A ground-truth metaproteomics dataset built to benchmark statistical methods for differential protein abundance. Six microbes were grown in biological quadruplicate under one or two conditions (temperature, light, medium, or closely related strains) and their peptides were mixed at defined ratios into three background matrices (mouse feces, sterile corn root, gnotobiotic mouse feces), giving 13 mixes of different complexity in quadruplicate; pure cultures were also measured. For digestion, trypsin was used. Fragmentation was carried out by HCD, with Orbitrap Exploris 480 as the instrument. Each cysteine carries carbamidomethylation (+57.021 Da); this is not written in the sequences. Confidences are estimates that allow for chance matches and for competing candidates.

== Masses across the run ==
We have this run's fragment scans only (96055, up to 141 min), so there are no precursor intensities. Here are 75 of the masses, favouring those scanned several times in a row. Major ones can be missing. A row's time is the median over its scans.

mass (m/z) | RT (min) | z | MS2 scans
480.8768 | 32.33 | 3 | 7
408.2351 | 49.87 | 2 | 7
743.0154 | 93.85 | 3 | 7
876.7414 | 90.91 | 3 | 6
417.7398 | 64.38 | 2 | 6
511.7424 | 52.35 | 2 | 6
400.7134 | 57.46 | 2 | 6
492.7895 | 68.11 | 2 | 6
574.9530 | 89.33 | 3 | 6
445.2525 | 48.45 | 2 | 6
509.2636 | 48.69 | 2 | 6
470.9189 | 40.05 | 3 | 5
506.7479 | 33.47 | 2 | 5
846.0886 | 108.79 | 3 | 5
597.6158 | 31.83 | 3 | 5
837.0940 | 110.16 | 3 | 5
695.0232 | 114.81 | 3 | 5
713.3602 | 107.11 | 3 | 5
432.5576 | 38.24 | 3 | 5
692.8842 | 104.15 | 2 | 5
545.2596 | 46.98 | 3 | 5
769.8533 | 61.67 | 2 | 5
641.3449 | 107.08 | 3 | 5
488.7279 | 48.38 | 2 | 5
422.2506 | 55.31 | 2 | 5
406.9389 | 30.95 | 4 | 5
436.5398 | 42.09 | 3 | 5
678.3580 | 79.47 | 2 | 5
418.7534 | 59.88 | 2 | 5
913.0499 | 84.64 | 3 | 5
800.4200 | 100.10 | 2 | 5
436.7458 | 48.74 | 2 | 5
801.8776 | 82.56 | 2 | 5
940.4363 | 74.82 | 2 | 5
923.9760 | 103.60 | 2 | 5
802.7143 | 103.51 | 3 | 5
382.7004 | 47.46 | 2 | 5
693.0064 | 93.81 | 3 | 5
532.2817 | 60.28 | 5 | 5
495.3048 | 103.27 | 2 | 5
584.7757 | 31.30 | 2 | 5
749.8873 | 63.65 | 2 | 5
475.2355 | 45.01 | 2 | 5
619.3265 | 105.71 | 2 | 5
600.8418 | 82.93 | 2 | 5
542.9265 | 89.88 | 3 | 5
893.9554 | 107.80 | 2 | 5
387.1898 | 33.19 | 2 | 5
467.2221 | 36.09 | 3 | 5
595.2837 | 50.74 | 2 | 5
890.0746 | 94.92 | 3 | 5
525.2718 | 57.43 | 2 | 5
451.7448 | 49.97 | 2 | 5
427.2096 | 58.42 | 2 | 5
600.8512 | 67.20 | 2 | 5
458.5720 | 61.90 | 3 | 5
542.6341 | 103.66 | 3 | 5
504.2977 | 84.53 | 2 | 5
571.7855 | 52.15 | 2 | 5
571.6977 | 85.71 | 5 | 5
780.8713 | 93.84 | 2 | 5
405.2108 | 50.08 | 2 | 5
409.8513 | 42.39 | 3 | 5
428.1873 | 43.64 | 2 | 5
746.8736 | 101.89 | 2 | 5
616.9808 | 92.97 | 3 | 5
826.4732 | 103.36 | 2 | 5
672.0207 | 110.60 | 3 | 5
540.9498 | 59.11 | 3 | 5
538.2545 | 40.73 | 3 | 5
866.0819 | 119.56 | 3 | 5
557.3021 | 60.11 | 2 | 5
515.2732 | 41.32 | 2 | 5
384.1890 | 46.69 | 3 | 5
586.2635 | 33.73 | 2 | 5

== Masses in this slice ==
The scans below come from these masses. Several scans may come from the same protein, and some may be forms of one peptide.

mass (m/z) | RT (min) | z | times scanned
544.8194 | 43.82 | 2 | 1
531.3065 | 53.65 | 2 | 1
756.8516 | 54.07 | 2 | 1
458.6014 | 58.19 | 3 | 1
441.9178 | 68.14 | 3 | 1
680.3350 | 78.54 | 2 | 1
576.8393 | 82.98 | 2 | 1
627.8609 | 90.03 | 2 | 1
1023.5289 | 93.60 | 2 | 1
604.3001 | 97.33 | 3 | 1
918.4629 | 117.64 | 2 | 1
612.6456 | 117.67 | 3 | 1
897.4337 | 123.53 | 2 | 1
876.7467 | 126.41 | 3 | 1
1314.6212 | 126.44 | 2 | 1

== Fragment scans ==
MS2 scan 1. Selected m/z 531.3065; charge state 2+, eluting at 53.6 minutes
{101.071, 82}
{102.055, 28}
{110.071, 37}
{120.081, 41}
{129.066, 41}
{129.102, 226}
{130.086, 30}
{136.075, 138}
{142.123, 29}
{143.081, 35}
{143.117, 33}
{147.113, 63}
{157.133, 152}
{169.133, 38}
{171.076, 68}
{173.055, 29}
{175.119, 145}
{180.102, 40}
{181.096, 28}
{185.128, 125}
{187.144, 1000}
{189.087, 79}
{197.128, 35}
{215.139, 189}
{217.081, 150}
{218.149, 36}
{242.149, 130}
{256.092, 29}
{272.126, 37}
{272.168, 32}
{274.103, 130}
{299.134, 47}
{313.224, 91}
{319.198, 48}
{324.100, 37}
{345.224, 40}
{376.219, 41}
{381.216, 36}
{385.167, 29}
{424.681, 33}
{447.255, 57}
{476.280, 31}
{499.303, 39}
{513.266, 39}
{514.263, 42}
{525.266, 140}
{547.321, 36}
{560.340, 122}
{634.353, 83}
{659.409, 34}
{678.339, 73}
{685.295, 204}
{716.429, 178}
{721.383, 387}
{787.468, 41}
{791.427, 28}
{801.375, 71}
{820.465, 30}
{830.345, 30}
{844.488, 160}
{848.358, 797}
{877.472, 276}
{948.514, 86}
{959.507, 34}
Sequence: LAGVSSATISR (prob. 0.90)
Ions assigned: 721.38 [y7] | 877.47 [y9] | 157.13 [a2] | 175.12 [y1] | 242.15 [b3] | 185.13 [b2] | 948.51 [y10] | 634.35 [y6] | 547.32 [y5] | 476.28 [y4]
Probably mixed in: TIYCGSFSK, 2+, precursor 531.75. Ions: 147.11 [y1] | 215.14 [b2] | 381.22 [y3] | 525.27 [y5] | 685.30 [y6] | 848.36 [y7]

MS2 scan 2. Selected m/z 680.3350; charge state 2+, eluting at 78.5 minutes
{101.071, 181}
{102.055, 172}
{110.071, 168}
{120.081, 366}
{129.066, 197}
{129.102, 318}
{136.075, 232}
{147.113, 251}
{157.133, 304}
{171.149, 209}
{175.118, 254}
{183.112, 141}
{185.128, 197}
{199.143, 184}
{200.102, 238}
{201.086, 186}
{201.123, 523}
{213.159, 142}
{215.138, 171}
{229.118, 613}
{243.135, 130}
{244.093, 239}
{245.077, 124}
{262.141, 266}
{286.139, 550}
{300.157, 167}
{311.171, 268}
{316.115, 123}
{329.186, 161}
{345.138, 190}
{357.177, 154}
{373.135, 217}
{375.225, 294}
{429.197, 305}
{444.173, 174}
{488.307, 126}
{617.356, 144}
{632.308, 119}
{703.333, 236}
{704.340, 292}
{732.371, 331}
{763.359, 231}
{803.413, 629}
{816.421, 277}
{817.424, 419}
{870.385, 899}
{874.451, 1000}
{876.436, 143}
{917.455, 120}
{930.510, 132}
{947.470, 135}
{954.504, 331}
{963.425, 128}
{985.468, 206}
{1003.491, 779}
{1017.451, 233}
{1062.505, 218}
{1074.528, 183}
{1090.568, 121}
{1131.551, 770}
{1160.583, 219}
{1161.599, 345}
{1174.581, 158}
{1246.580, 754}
Sequence: IDGAEAADEIIDK (prob. 0.99)
Ions assigned: 874.45 [y8] | 1003.49 [y9] | 1131.55 [y11] | 1246.58 [y12] | 803.41 [y7] | 229.12 [b2] | 286.14 [b3] | 201.12 [a2] | 732.37 [y6] | 129.10 [y1-H2O] | 429.20 [internal-ADEI] | 375.23 [y3] | 262.14 [y2] | 147.11 [y1] | 244.09 [internal-DGA] | 373.14 [internal-DGAE] | 129.07 [internal-GA] | 201.09 [internal-AE] | 1074.53 [y10] | 101.07 [internal-GA-CO] | 102.06 [E immonium] | 215.14 [internal-EI-CO] | 357.18 [b4] | 617.36 [y5] | 243.14 [internal-EI] | 488.31 [y4] | 245.08 [internal-DE] | 316.12 [internal-ADE]

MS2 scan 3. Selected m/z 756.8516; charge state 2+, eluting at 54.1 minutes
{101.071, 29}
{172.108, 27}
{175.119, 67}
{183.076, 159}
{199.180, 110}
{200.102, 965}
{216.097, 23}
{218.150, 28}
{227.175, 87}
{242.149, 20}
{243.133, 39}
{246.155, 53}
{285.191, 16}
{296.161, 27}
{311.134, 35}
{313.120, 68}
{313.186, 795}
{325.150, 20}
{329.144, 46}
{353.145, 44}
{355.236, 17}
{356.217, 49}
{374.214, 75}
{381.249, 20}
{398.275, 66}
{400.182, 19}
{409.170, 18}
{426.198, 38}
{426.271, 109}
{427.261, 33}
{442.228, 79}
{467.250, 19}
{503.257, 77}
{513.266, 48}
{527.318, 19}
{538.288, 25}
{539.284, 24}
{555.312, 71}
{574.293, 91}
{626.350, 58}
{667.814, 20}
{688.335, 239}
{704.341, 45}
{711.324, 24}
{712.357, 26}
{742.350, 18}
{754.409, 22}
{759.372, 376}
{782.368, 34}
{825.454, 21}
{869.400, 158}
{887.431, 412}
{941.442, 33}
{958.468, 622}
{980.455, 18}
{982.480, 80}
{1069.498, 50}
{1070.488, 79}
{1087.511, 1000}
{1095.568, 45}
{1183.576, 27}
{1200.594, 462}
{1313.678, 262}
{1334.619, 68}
Sequence: no peptide assigned
Some peaks fit a peptide that may have been co-isolated: AQLIEAQANAEQAR, 2+, precursor 756.89. Ions: 175.12 [y1] | 200.10 [b2] | 246.16 [y2] | 313.19 [b3] | 374.21 [y3] | 426.27 [b4] | 503.26 [y4] | 555.31 [b5] | 574.29 [y5] | 626.35 [b6] | 688.34 [y6] | 754.41 [b7] | 759.37 [y7] | 887.43 [y8] | 958.47 [y9] | 1087.51 [y10] | 1200.59 [y11] | 1313.68 [y12]

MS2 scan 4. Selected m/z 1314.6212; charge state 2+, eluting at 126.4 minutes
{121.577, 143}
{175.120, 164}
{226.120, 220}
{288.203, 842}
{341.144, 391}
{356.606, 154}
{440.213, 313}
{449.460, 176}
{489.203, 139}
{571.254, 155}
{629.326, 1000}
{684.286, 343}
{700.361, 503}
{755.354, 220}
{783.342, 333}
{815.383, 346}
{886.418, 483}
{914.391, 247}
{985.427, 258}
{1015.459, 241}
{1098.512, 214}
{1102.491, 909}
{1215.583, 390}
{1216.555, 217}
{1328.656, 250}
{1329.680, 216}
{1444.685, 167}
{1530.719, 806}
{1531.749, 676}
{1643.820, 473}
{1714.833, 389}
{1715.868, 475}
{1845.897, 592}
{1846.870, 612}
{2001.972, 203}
Sequence: VDEPQDVMALSDLLSEADAPEDLR (prob. 0.99)
Ions assigned: 629.33 [y5] | 1102.49 [y10] | 288.20 [y2] | 1530.72 [y14] | 1845.90 [y17] | 700.36 [y6] | 886.42 [y8] | 1643.82 [y15] | 341.14 [internal-PQD] | 1215.58 [y11] | 1714.83 [y16] | 815.38 [y7] | 684.29 [b6] | 783.34 [b7] | 440.21 [internal-PQDV] | 985.43 [b9] | 1328.66 [y12] | 914.39 [b8] | 1015.46 [y9] | 755.35 [a7] | 226.12 [internal-PQ] | 1098.51 [b10] | 175.12 [y1] | 571.25 [internal-PQDVM]

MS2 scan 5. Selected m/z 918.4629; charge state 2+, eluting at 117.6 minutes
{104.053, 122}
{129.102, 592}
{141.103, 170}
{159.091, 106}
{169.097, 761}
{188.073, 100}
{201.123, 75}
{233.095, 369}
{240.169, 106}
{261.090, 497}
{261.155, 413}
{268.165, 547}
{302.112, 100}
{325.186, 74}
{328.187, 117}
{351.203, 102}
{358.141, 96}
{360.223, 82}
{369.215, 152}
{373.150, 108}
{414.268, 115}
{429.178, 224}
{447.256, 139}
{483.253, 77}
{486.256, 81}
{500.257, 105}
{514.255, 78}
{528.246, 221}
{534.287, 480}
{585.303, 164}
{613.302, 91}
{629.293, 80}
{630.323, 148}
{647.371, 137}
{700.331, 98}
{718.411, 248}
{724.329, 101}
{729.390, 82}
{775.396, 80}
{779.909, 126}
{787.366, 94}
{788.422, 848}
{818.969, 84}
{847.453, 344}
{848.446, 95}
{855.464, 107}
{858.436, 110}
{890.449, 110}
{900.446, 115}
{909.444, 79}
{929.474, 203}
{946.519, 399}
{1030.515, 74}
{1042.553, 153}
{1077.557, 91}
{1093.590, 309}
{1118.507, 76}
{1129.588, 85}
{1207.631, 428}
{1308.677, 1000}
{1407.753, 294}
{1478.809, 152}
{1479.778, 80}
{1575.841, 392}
Sequence: MEPAVTNFVEAISSVKN (prob. 0.99)
Ions assigned: 1308.68 [y12] | 788.42 [y15(2+)] | 169.10 [internal-PA] | 268.17 [internal-PAV] | 261.09 [b2] | 534.29 [y5] | 1207.63 [y11] | 261.16 [y2] | 946.52 [y9] | 1575.84 [y15] | 233.10 [a2] | 847.45 [y8] | 1093.59 [y10] | 1407.75 [y13] | 718.41 [y7] | 429.18 [b4] | 528.25 [b5] | 141.10 [internal-PA-CO] | 1478.81 [y14] | 369.22 [internal-PAVT] | 630.32 [internal-PAVTNF] | 447.26 [y4] | 647.37 [y6] | 779.91 [y15-NH3(2+)] | 104.05 [M immonium] | 358.14 [b3] | 360.22 [y3] | 629.29 [b6] | 909.44 [prec-H2O(2+)] | 483.25 [internal-PAVTN] | 1118.51 [b10] | 201.12 [internal-VT]

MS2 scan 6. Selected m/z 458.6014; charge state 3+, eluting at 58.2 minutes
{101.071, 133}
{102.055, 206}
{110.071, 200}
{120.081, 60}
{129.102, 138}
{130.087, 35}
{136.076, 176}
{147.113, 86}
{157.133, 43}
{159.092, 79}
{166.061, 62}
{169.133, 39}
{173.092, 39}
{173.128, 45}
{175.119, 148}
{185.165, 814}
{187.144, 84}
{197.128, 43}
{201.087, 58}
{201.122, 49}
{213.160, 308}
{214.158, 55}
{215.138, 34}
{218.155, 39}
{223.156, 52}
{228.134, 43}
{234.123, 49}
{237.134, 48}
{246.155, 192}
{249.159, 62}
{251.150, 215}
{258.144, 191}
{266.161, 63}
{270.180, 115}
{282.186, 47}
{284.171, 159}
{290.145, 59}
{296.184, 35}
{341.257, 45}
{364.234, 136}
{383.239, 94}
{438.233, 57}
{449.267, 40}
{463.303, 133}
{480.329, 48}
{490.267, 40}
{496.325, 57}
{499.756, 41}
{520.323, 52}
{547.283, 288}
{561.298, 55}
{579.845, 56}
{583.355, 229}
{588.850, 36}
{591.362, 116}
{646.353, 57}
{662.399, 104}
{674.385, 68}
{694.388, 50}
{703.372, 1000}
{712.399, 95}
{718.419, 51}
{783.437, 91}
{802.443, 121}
Sequence: LHLVQAESLVHK (prob. 0.99)
Ions assigned: 583.36 [y5] | 251.15 [b2] | 102.06 [E immonium] | 110.07 [H immonium] | 284.17 [y2] | 129.10 [y1-H2O] | 364.23 [b3] | 463.30 [b4] | 101.07 [Q immonium] | 591.36 [b5] | 662.40 [b6] | 712.40 [y6] | 383.24 [y3] | 783.44 [y7] | 147.11 [y1] | 266.16 [y2-H2O] | 496.33 [y4] | 223.16 [a2] | 694.39 [y6-H2O] | 130.09 [y1-NH3] | 296.18 [b5(2+)]

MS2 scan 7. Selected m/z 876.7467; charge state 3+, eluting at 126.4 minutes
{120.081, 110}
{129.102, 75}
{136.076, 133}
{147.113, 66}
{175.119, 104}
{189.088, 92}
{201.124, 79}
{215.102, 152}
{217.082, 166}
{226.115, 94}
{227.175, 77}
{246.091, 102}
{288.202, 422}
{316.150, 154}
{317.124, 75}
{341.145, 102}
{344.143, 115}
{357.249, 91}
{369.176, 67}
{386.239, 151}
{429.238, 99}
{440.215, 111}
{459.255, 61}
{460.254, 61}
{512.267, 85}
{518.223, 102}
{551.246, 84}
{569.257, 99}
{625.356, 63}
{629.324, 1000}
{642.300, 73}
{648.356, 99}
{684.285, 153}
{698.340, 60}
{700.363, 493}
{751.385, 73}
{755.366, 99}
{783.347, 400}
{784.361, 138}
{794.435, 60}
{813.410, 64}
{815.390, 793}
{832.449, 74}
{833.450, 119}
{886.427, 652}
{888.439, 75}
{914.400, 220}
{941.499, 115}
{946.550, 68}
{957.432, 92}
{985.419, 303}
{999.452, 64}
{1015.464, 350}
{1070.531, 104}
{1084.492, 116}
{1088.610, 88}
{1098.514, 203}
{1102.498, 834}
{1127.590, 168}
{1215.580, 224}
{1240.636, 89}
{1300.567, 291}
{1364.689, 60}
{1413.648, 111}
Same neutral mass as scan 4, at another charge and at about the same time. Recurring here: that scan's y2, y5, y6, y7, y8, y9, y10 and y11.
Sequence: VDEPQDVMALSDLLSEADAPEDLR (prob. 0.99)
Ions assigned: 629.32 [y5] | 1102.50 [y10] | 815.39 [y7] | 886.43 [y8] | 700.36 [y6] | 288.20 [y2] | 783.35 [b7] | 1015.46 [y9] | 985.42 [b9] | 1300.57 [b12] | 1215.58 [y11] | 914.40 [b8] | 1098.51 [b10] | 217.08 [internal-SE] | 316.15 [a3] | 684.29 [b6] | 215.10 [b2] | 1084.49 [y10-H2O] | 344.14 [b3] | 440.22 [internal-PQDV] | 1413.65 [b13] | 175.12 [y1] | 341.15 [internal-PQD] | 569.26 [b5] | 957.43 [a9] | 189.09 [internal-SE-CO] | 551.25 [b5-H2O] | 201.12 [internal-LS] | 227.18 [internal-LL] | 813.41 [y15-H2O(2+)]

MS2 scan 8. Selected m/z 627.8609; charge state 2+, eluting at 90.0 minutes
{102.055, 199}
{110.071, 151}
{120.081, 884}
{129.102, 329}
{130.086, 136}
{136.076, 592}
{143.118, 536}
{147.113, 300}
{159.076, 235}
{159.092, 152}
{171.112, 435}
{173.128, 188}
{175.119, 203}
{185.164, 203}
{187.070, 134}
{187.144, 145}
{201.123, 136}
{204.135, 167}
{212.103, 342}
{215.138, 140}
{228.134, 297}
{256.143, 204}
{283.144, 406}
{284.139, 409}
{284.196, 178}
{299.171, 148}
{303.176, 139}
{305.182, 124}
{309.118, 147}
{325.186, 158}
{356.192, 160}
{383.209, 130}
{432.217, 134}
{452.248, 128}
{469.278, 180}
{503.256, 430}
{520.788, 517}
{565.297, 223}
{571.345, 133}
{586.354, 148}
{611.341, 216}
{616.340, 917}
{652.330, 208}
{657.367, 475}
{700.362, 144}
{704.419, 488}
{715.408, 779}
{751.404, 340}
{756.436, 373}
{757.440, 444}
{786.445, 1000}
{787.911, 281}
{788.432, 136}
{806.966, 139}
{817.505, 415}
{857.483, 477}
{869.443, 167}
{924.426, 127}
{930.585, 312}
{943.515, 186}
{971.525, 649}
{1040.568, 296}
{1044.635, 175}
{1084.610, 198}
Sequence: GILNAAVIAEAGR (prob. 0.99)
Ions assigned: 786.45 [y8] | 616.34 [y6] | 715.41 [y7] | 971.53 [y10] | 143.12 [a2] | 857.48 [y9] | 171.11 [b2] | 503.26 [y5] | 175.12 [y1] | 102.06 [E immonium] | 1084.61 [y11] | 469.28 [b5] | 284.20 [b3] | 356.19 [internal-NAAV] | 299.17 [internal-LNA] | 303.18 [y3] | 432.22 [y4] | 452.25 [b5-NH3]
Probably mixed in: NPNLITLETIK, 2+, precursor 628.37. Ions: 147.11 [y1] | 212.10 [b2] | 704.42 [y6] | 817.51 [y7] | 930.59 [y8] | 1044.64 [y9]

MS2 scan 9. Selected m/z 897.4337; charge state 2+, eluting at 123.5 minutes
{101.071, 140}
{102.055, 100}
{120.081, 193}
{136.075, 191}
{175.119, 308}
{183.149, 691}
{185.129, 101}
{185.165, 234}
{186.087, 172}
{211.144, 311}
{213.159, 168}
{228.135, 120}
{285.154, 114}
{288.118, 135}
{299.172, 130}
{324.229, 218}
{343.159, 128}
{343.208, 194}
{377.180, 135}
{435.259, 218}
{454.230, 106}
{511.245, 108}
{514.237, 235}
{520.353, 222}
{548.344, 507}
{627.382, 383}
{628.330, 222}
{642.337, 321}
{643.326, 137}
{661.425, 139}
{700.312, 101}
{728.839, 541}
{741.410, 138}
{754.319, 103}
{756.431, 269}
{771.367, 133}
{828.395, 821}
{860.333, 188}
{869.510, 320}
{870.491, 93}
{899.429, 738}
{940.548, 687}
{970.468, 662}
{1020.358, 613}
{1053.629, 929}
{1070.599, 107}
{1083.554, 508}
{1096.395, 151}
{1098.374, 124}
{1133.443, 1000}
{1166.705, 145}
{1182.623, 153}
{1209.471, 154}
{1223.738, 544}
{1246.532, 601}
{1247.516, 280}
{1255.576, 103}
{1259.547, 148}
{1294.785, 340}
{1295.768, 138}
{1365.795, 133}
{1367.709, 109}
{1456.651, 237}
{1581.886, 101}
Sequence: (pyro)-QLLPIILCCADHSDR (prob. 0.99)
Ions assigned: 1133.44 [y9] | 1020.36 [y8] | 1246.53 [y10] | 728.84 [y12(2+)] | 548.34 [b5] | 175.12 [y1] | 1456.65 [y12] | 514.24 [y4] | 520.35 [a5] | 435.26 [b4] | 324.23 [internal-LLP] | 860.33 [y7] | 101.07 [Q immonium] | 661.43 [b6] | 377.18 [y3] | 700.31 [y6]
Probably mixed in: LVSEAAGILALEPLLER, 2+, precursor 897.52. Ions: 213.16 [b2] | 627.38 [y5] | 628.33 [b7] | 741.41 [b8] | 756.43 [y6] | 869.51 [y7] | 940.55 [y8] | 1053.63 [y9] | 1223.74 [y11] | 1581.89 [y15]

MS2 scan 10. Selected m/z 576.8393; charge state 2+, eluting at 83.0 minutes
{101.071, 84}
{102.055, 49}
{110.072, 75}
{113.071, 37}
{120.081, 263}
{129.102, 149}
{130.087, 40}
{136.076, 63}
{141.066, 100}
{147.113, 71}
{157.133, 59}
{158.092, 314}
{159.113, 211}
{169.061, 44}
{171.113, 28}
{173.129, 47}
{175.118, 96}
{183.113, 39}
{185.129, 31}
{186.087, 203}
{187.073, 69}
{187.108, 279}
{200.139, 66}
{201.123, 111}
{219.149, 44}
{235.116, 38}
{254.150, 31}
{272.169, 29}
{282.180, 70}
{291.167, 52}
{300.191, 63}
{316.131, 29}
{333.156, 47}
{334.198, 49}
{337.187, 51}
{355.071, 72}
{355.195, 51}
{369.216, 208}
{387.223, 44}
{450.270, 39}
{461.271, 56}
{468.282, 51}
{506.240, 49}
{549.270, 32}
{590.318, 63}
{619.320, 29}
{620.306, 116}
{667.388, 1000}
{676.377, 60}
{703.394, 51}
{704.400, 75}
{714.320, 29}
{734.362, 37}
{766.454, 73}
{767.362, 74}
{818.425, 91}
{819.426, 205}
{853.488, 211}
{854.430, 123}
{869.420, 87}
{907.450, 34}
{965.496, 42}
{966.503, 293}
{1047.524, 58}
Sequence: SVLSVPAINPR (prob. 0.99)
Ions assigned: 667.39 [y6] | 158.09 [y1-NH3] | 187.11 [b2] | 853.49 [y8] | 159.11 [a2] | 369.22 [b4-H2O] | 201.12 [internal-LS] | 175.12 [y1] | 766.45 [y7] | 282.18 [b3-H2O] | 300.19 [b3] | 157.13 [internal-AI-CO] | 468.28 [b5-H2O] | 355.20 [internal-SVPA] | 334.20 [y6(2+)] | 173.13 [internal-LS-CO] | 387.22 [b4] | 183.11 [internal-LS-H2O] | 185.13 [internal-AI] | 272.17 [y2]
Probably mixed in: NAFDIEGLGSK, 2+, precursor 575.79. Ions: 147.11 [y1] | 186.09 [b2] | 291.17 [y3] | 333.16 [b3] | 461.27 [y5] | 703.39 [y7] | 818.43 [y8] | 965.50 [y9]

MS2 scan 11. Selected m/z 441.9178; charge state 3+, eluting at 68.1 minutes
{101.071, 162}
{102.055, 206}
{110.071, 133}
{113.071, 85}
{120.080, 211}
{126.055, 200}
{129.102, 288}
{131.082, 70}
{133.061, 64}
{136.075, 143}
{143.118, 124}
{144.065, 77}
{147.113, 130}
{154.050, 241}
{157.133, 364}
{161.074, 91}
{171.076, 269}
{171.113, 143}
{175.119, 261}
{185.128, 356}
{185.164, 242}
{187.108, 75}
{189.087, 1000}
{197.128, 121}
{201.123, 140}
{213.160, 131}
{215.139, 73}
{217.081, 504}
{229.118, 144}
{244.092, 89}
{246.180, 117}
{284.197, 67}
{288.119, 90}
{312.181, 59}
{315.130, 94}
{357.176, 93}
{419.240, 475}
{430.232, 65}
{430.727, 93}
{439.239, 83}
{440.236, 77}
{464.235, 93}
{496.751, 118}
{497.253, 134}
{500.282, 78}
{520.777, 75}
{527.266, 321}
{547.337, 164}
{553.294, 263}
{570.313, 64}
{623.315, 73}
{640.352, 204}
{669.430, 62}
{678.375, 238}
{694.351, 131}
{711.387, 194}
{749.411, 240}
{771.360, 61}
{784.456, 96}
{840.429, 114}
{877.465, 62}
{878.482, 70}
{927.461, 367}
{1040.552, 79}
Sequence: IAVLSEALSQHR (prob. 0.99)
Ions assigned: 927.46 [y8] | 157.13 [a2] | 185.13 [b2] | 527.27 [y4] | 175.12 [y1] | 102.06 [E immonium] | 640.35 [y5] | 711.39 [y6] | 101.07 [Q immonium] | 110.07 [H immonium] | 840.43 [y7] | 464.24 [y8(2+)] | 288.12 [internal-SEA] | 1040.55 [y9] | 440.24 [y3] | 520.78 [y9(2+)] | 284.20 [b3] | 570.31 [y10(2+)] | 312.18 [y2]
Probably mixed in: SELDQAMKPFR, 3+, precursor 441.22. Ions: 217.08 [b2] | 419.24 [y3] | 547.34 [y4] | 678.38 [y5] | 749.41 [y6] | 877.47 [y7]

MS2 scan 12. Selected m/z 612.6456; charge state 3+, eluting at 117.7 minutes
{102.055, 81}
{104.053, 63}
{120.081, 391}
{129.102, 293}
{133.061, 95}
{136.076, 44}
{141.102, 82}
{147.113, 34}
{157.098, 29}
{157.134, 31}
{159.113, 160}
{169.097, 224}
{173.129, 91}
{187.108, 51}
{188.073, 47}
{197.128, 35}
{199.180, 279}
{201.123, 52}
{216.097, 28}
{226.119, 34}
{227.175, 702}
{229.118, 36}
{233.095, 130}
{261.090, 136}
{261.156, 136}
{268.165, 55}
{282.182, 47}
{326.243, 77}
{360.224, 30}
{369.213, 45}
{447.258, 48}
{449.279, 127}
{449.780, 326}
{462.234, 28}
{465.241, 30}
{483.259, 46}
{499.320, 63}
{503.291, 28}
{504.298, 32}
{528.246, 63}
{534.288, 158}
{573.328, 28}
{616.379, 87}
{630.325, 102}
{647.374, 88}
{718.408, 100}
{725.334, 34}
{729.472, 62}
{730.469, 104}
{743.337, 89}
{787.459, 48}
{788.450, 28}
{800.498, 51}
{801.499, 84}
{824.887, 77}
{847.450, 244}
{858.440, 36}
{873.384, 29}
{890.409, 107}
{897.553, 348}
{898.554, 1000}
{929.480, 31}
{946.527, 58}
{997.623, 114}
Same neutral mass as scan 5, at another charge and at about the same time. Shared peaks include scan 5's y2, y3, y4, y5, y6, y7, y8 and y9.
Sequence: MEPAVTNFVEAISSVKN (prob. 0.99)
Ions assigned: 120.08 [F immonium] | 847.45 [y8] | 534.29 [y5] | 261.09 [b2] | 261.16 [y2] | 233.10 [a2] | 890.41 [b8] | 630.33 [internal-PAVTNF] | 718.41 [y7] | 133.06 [y1] | 743.34 [b7] | 647.37 [y6] | 102.06 [E immonium] | 104.05 [M immonium] | 528.25 [b5] | 946.53 [y9] | 268.17 [internal-PAV] | 447.26 [y4] | 483.26 [internal-PAVTN] | 369.21 [internal-PAVT] | 725.33 [b7-H2O] | 360.22 [y3] | 873.38 [b8-NH3] | 462.23 [internal-VTNF]
Probably mixed in: LLVPAIINLTR, 2+, precursor 611.90. Ions: 227.18 [b2] | 326.24 [b3] | 503.29 [y4] | 616.38 [y5] | 800.50 [y7] | 897.55 [y8]

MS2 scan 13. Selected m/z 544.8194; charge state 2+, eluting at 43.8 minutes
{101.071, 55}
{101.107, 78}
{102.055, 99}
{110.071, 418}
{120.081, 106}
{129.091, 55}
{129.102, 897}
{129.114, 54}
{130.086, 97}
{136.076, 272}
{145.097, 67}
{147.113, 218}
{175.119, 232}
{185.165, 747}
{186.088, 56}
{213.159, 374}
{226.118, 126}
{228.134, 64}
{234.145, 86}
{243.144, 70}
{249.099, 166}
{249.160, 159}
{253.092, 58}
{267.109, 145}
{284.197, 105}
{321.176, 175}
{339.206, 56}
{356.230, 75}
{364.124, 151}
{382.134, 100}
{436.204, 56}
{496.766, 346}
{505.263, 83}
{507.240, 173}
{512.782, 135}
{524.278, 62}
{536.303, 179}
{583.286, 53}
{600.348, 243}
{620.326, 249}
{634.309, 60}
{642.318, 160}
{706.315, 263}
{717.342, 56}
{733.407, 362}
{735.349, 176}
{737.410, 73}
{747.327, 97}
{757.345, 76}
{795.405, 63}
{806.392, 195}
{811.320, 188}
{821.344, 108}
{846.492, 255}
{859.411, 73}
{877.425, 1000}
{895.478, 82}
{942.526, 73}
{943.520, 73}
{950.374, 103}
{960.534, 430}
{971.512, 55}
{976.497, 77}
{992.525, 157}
Sequence: KNILLADSSK (prob. 0.99)
Ions assigned: 129.10 [y1-H2O] | 960.53 [y9] | 733.41 [y7] | 846.49 [y8] | 620.33 [y6] | 147.11 [y1] | 536.30 [prec-NH3(2+)] | 321.18 [y3] | 507.24 [y5] | 226.12 [b2-NH3] | 130.09 [y1-NH3] | 234.15 [y2] | 101.11 [a1] | 356.23 [b3] | 942.53 [b9] | 243.14 [b2] | 436.20 [y4] | 339.21 [b3-NH3]
Probably mixed in: LVAATESGVDK, 2+, precursor 545.29. Ions: 213.16 [b2] | 284.20 [b3] | 505.26 [y5] | 634.31 [y6] | 735.35 [y7] | 806.39 [y8] | 877.43 [y9] | 976.50 [y10]

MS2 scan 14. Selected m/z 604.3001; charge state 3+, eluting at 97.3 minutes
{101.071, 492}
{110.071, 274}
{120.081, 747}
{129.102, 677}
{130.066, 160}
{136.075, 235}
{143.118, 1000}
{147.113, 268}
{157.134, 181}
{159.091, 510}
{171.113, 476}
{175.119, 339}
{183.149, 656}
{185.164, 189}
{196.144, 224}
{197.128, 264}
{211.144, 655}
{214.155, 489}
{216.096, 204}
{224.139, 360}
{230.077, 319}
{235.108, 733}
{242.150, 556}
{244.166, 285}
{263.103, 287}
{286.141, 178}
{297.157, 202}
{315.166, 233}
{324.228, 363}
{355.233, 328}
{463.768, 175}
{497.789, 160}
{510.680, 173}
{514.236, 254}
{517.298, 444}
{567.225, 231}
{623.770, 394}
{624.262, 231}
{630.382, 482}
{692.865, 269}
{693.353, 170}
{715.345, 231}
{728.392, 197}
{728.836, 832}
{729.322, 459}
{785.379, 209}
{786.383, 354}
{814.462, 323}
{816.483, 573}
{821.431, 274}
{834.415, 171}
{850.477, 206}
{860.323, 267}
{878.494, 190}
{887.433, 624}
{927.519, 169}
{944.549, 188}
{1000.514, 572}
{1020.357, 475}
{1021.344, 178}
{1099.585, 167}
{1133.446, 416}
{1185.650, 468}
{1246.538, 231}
Against scan 9, this peptide measures about 17.03 Da heavier. Recurring here: that scan's y1, y4, y7, y8, y9, y10 and y12(2+).
Sequence: QLLPIILCCADHSDR (prob. 0.99)
Ions assigned: 728.84 [y12(2+)] | 242.15 [b2] | 101.07 [a1] | 214.16 [a2] | 1020.36 [y8] | 1133.45 [y9] | 623.77 [y10(2+)] | 324.23 [internal-LLP] | 224.14 [b2-H2O] | 175.12 [y1] | 355.23 [b3] | 110.07 [H immonium] | 860.32 [y7] | 514.24 [y4] | 567.23 [y9(2+)] | 1246.54 [y10] | 785.38 [y13(2+)] | 510.68 [y8(2+)]

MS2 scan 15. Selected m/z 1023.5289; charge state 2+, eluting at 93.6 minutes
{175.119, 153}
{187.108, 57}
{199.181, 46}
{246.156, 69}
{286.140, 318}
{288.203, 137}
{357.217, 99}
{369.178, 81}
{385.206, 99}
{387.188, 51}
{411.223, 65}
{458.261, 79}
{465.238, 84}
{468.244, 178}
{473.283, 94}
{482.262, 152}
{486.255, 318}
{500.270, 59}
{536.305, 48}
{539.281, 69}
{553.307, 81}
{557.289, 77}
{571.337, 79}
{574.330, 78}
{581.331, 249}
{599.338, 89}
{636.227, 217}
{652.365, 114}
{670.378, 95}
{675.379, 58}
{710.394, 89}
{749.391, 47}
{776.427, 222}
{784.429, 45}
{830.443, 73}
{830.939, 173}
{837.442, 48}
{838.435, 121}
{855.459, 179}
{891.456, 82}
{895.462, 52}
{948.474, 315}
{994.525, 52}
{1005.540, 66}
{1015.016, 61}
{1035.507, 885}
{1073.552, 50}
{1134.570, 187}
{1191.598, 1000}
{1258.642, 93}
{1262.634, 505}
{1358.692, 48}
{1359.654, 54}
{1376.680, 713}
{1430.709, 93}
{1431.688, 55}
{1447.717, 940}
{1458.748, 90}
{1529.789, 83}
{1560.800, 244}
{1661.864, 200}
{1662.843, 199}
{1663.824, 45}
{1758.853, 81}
Sequence: GLDVTIANAGVSGDTTTGGLAR (prob. 0.90); or GIDVTIANAGVSGDTTTGGLAR (prob. 0.05)
Ions assigned, taking the likeliest candidate: 1191.60 [y13] | 1447.72 [y16] | 1035.51 [y11] | 1376.68 [y15] | 1262.63 [y14] | 286.14 [b3] | 486.26 [b5] | 948.47 [y10] | 581.33 [b6-H2O] | 1560.80 [y17] | 776.43 [y8] | 1134.57 [y12] | 855.46 [b9] | 468.24 [b5-H2O] | 175.12 [y1] | 838.44 [b9-NH3] | 652.37 [b7-H2O] | 385.21 [b4] | 357.22 [a4] | 670.38 [b7] | 473.28 [y5] | 599.34 [b6] | 891.46 [y9] | 458.26 [a5] | 574.33 [y6] | 246.16 [y2] | 1015.02 [prec-NH3(2+)] | 675.38 [y7] | 187.11 [internal-VS] | 1359.65 [y15-NH3] | 994.53 [b11-NH3] | 837.44 [b9-H2O]

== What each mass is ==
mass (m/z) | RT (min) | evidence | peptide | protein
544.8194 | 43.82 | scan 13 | KNILLADSSK | Transcriptional regulator (Q1MFP2)
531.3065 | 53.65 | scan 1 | LAGVSSATISR | LacI family transcriptional regulatory protein (Q1MBE7)
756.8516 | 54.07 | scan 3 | unlabelled | -
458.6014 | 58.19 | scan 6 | LHLVQAESLVHK | citE
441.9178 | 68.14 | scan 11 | IAVLSEALSQHR | Transcriptional regulator (Q1MFP2)
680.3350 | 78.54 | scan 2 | IDGAEAADEIIDK | LacI family transcriptional regulatory protein (Q1MBE7)
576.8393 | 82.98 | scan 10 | SVLSVPAINPR | citE
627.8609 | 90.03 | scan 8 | GILNAAVIAEAGR | citE
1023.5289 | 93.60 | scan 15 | GLDVTIANAGVSGDTTTGGLAR | Lipase/arylesterase (Q1MAM5)
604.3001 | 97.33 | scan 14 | QLLPIILCCADHSDR | LacI family transcriptional regulatory protein (Q1MBE7)
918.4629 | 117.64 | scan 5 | MEPAVTNFVEAISSVKN | Lipase/arylesterase (Q1MAM5)
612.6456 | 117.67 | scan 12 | MEPAVTNFVEAISSVKN | Lipase/arylesterase (Q1MAM5)
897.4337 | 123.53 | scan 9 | (pyro)-QLLPIILCCADHSDR | LacI family transcriptional regulatory protein (Q1MBE7)
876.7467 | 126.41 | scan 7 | VDEPQDVMALSDLLSEADAPEDLR | citE
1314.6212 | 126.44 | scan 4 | VDEPQDVMALSDLLSEADAPEDLR | citE

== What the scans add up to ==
- Scans 1, 2, 9 and 14: 3 peptides of LacI family transcriptional regulatory protein (RL4247, Q1MBE7, Rhizobium johnstonii). These scans cover residues 17-27, 96-110 and 164-176 of its 332 residues.
- Scans 4, 6, 7, 8 and 10: 4 peptides of Citrate lyase beta chain (citE, Q1MA55, Rhizobium johnstonii). These scans cover residues 15-25, 104-127, 137-149 and 280-291 of its 306 residues.
- Scans 5, 12 and 15: 2 peptides of Lipase/arylesterase (RL4529, Q1MAM5, Rhizobium johnstonii). These scans cover residues 61-82 and 198-214 of its 214 residues.
- Scans 11 and 13: 2 peptides of Transcriptional regulator (RL2743, Q1MFP2, Rhizobium johnstonii). These scans cover residues 9-20 and 203-212 of its 240 residues.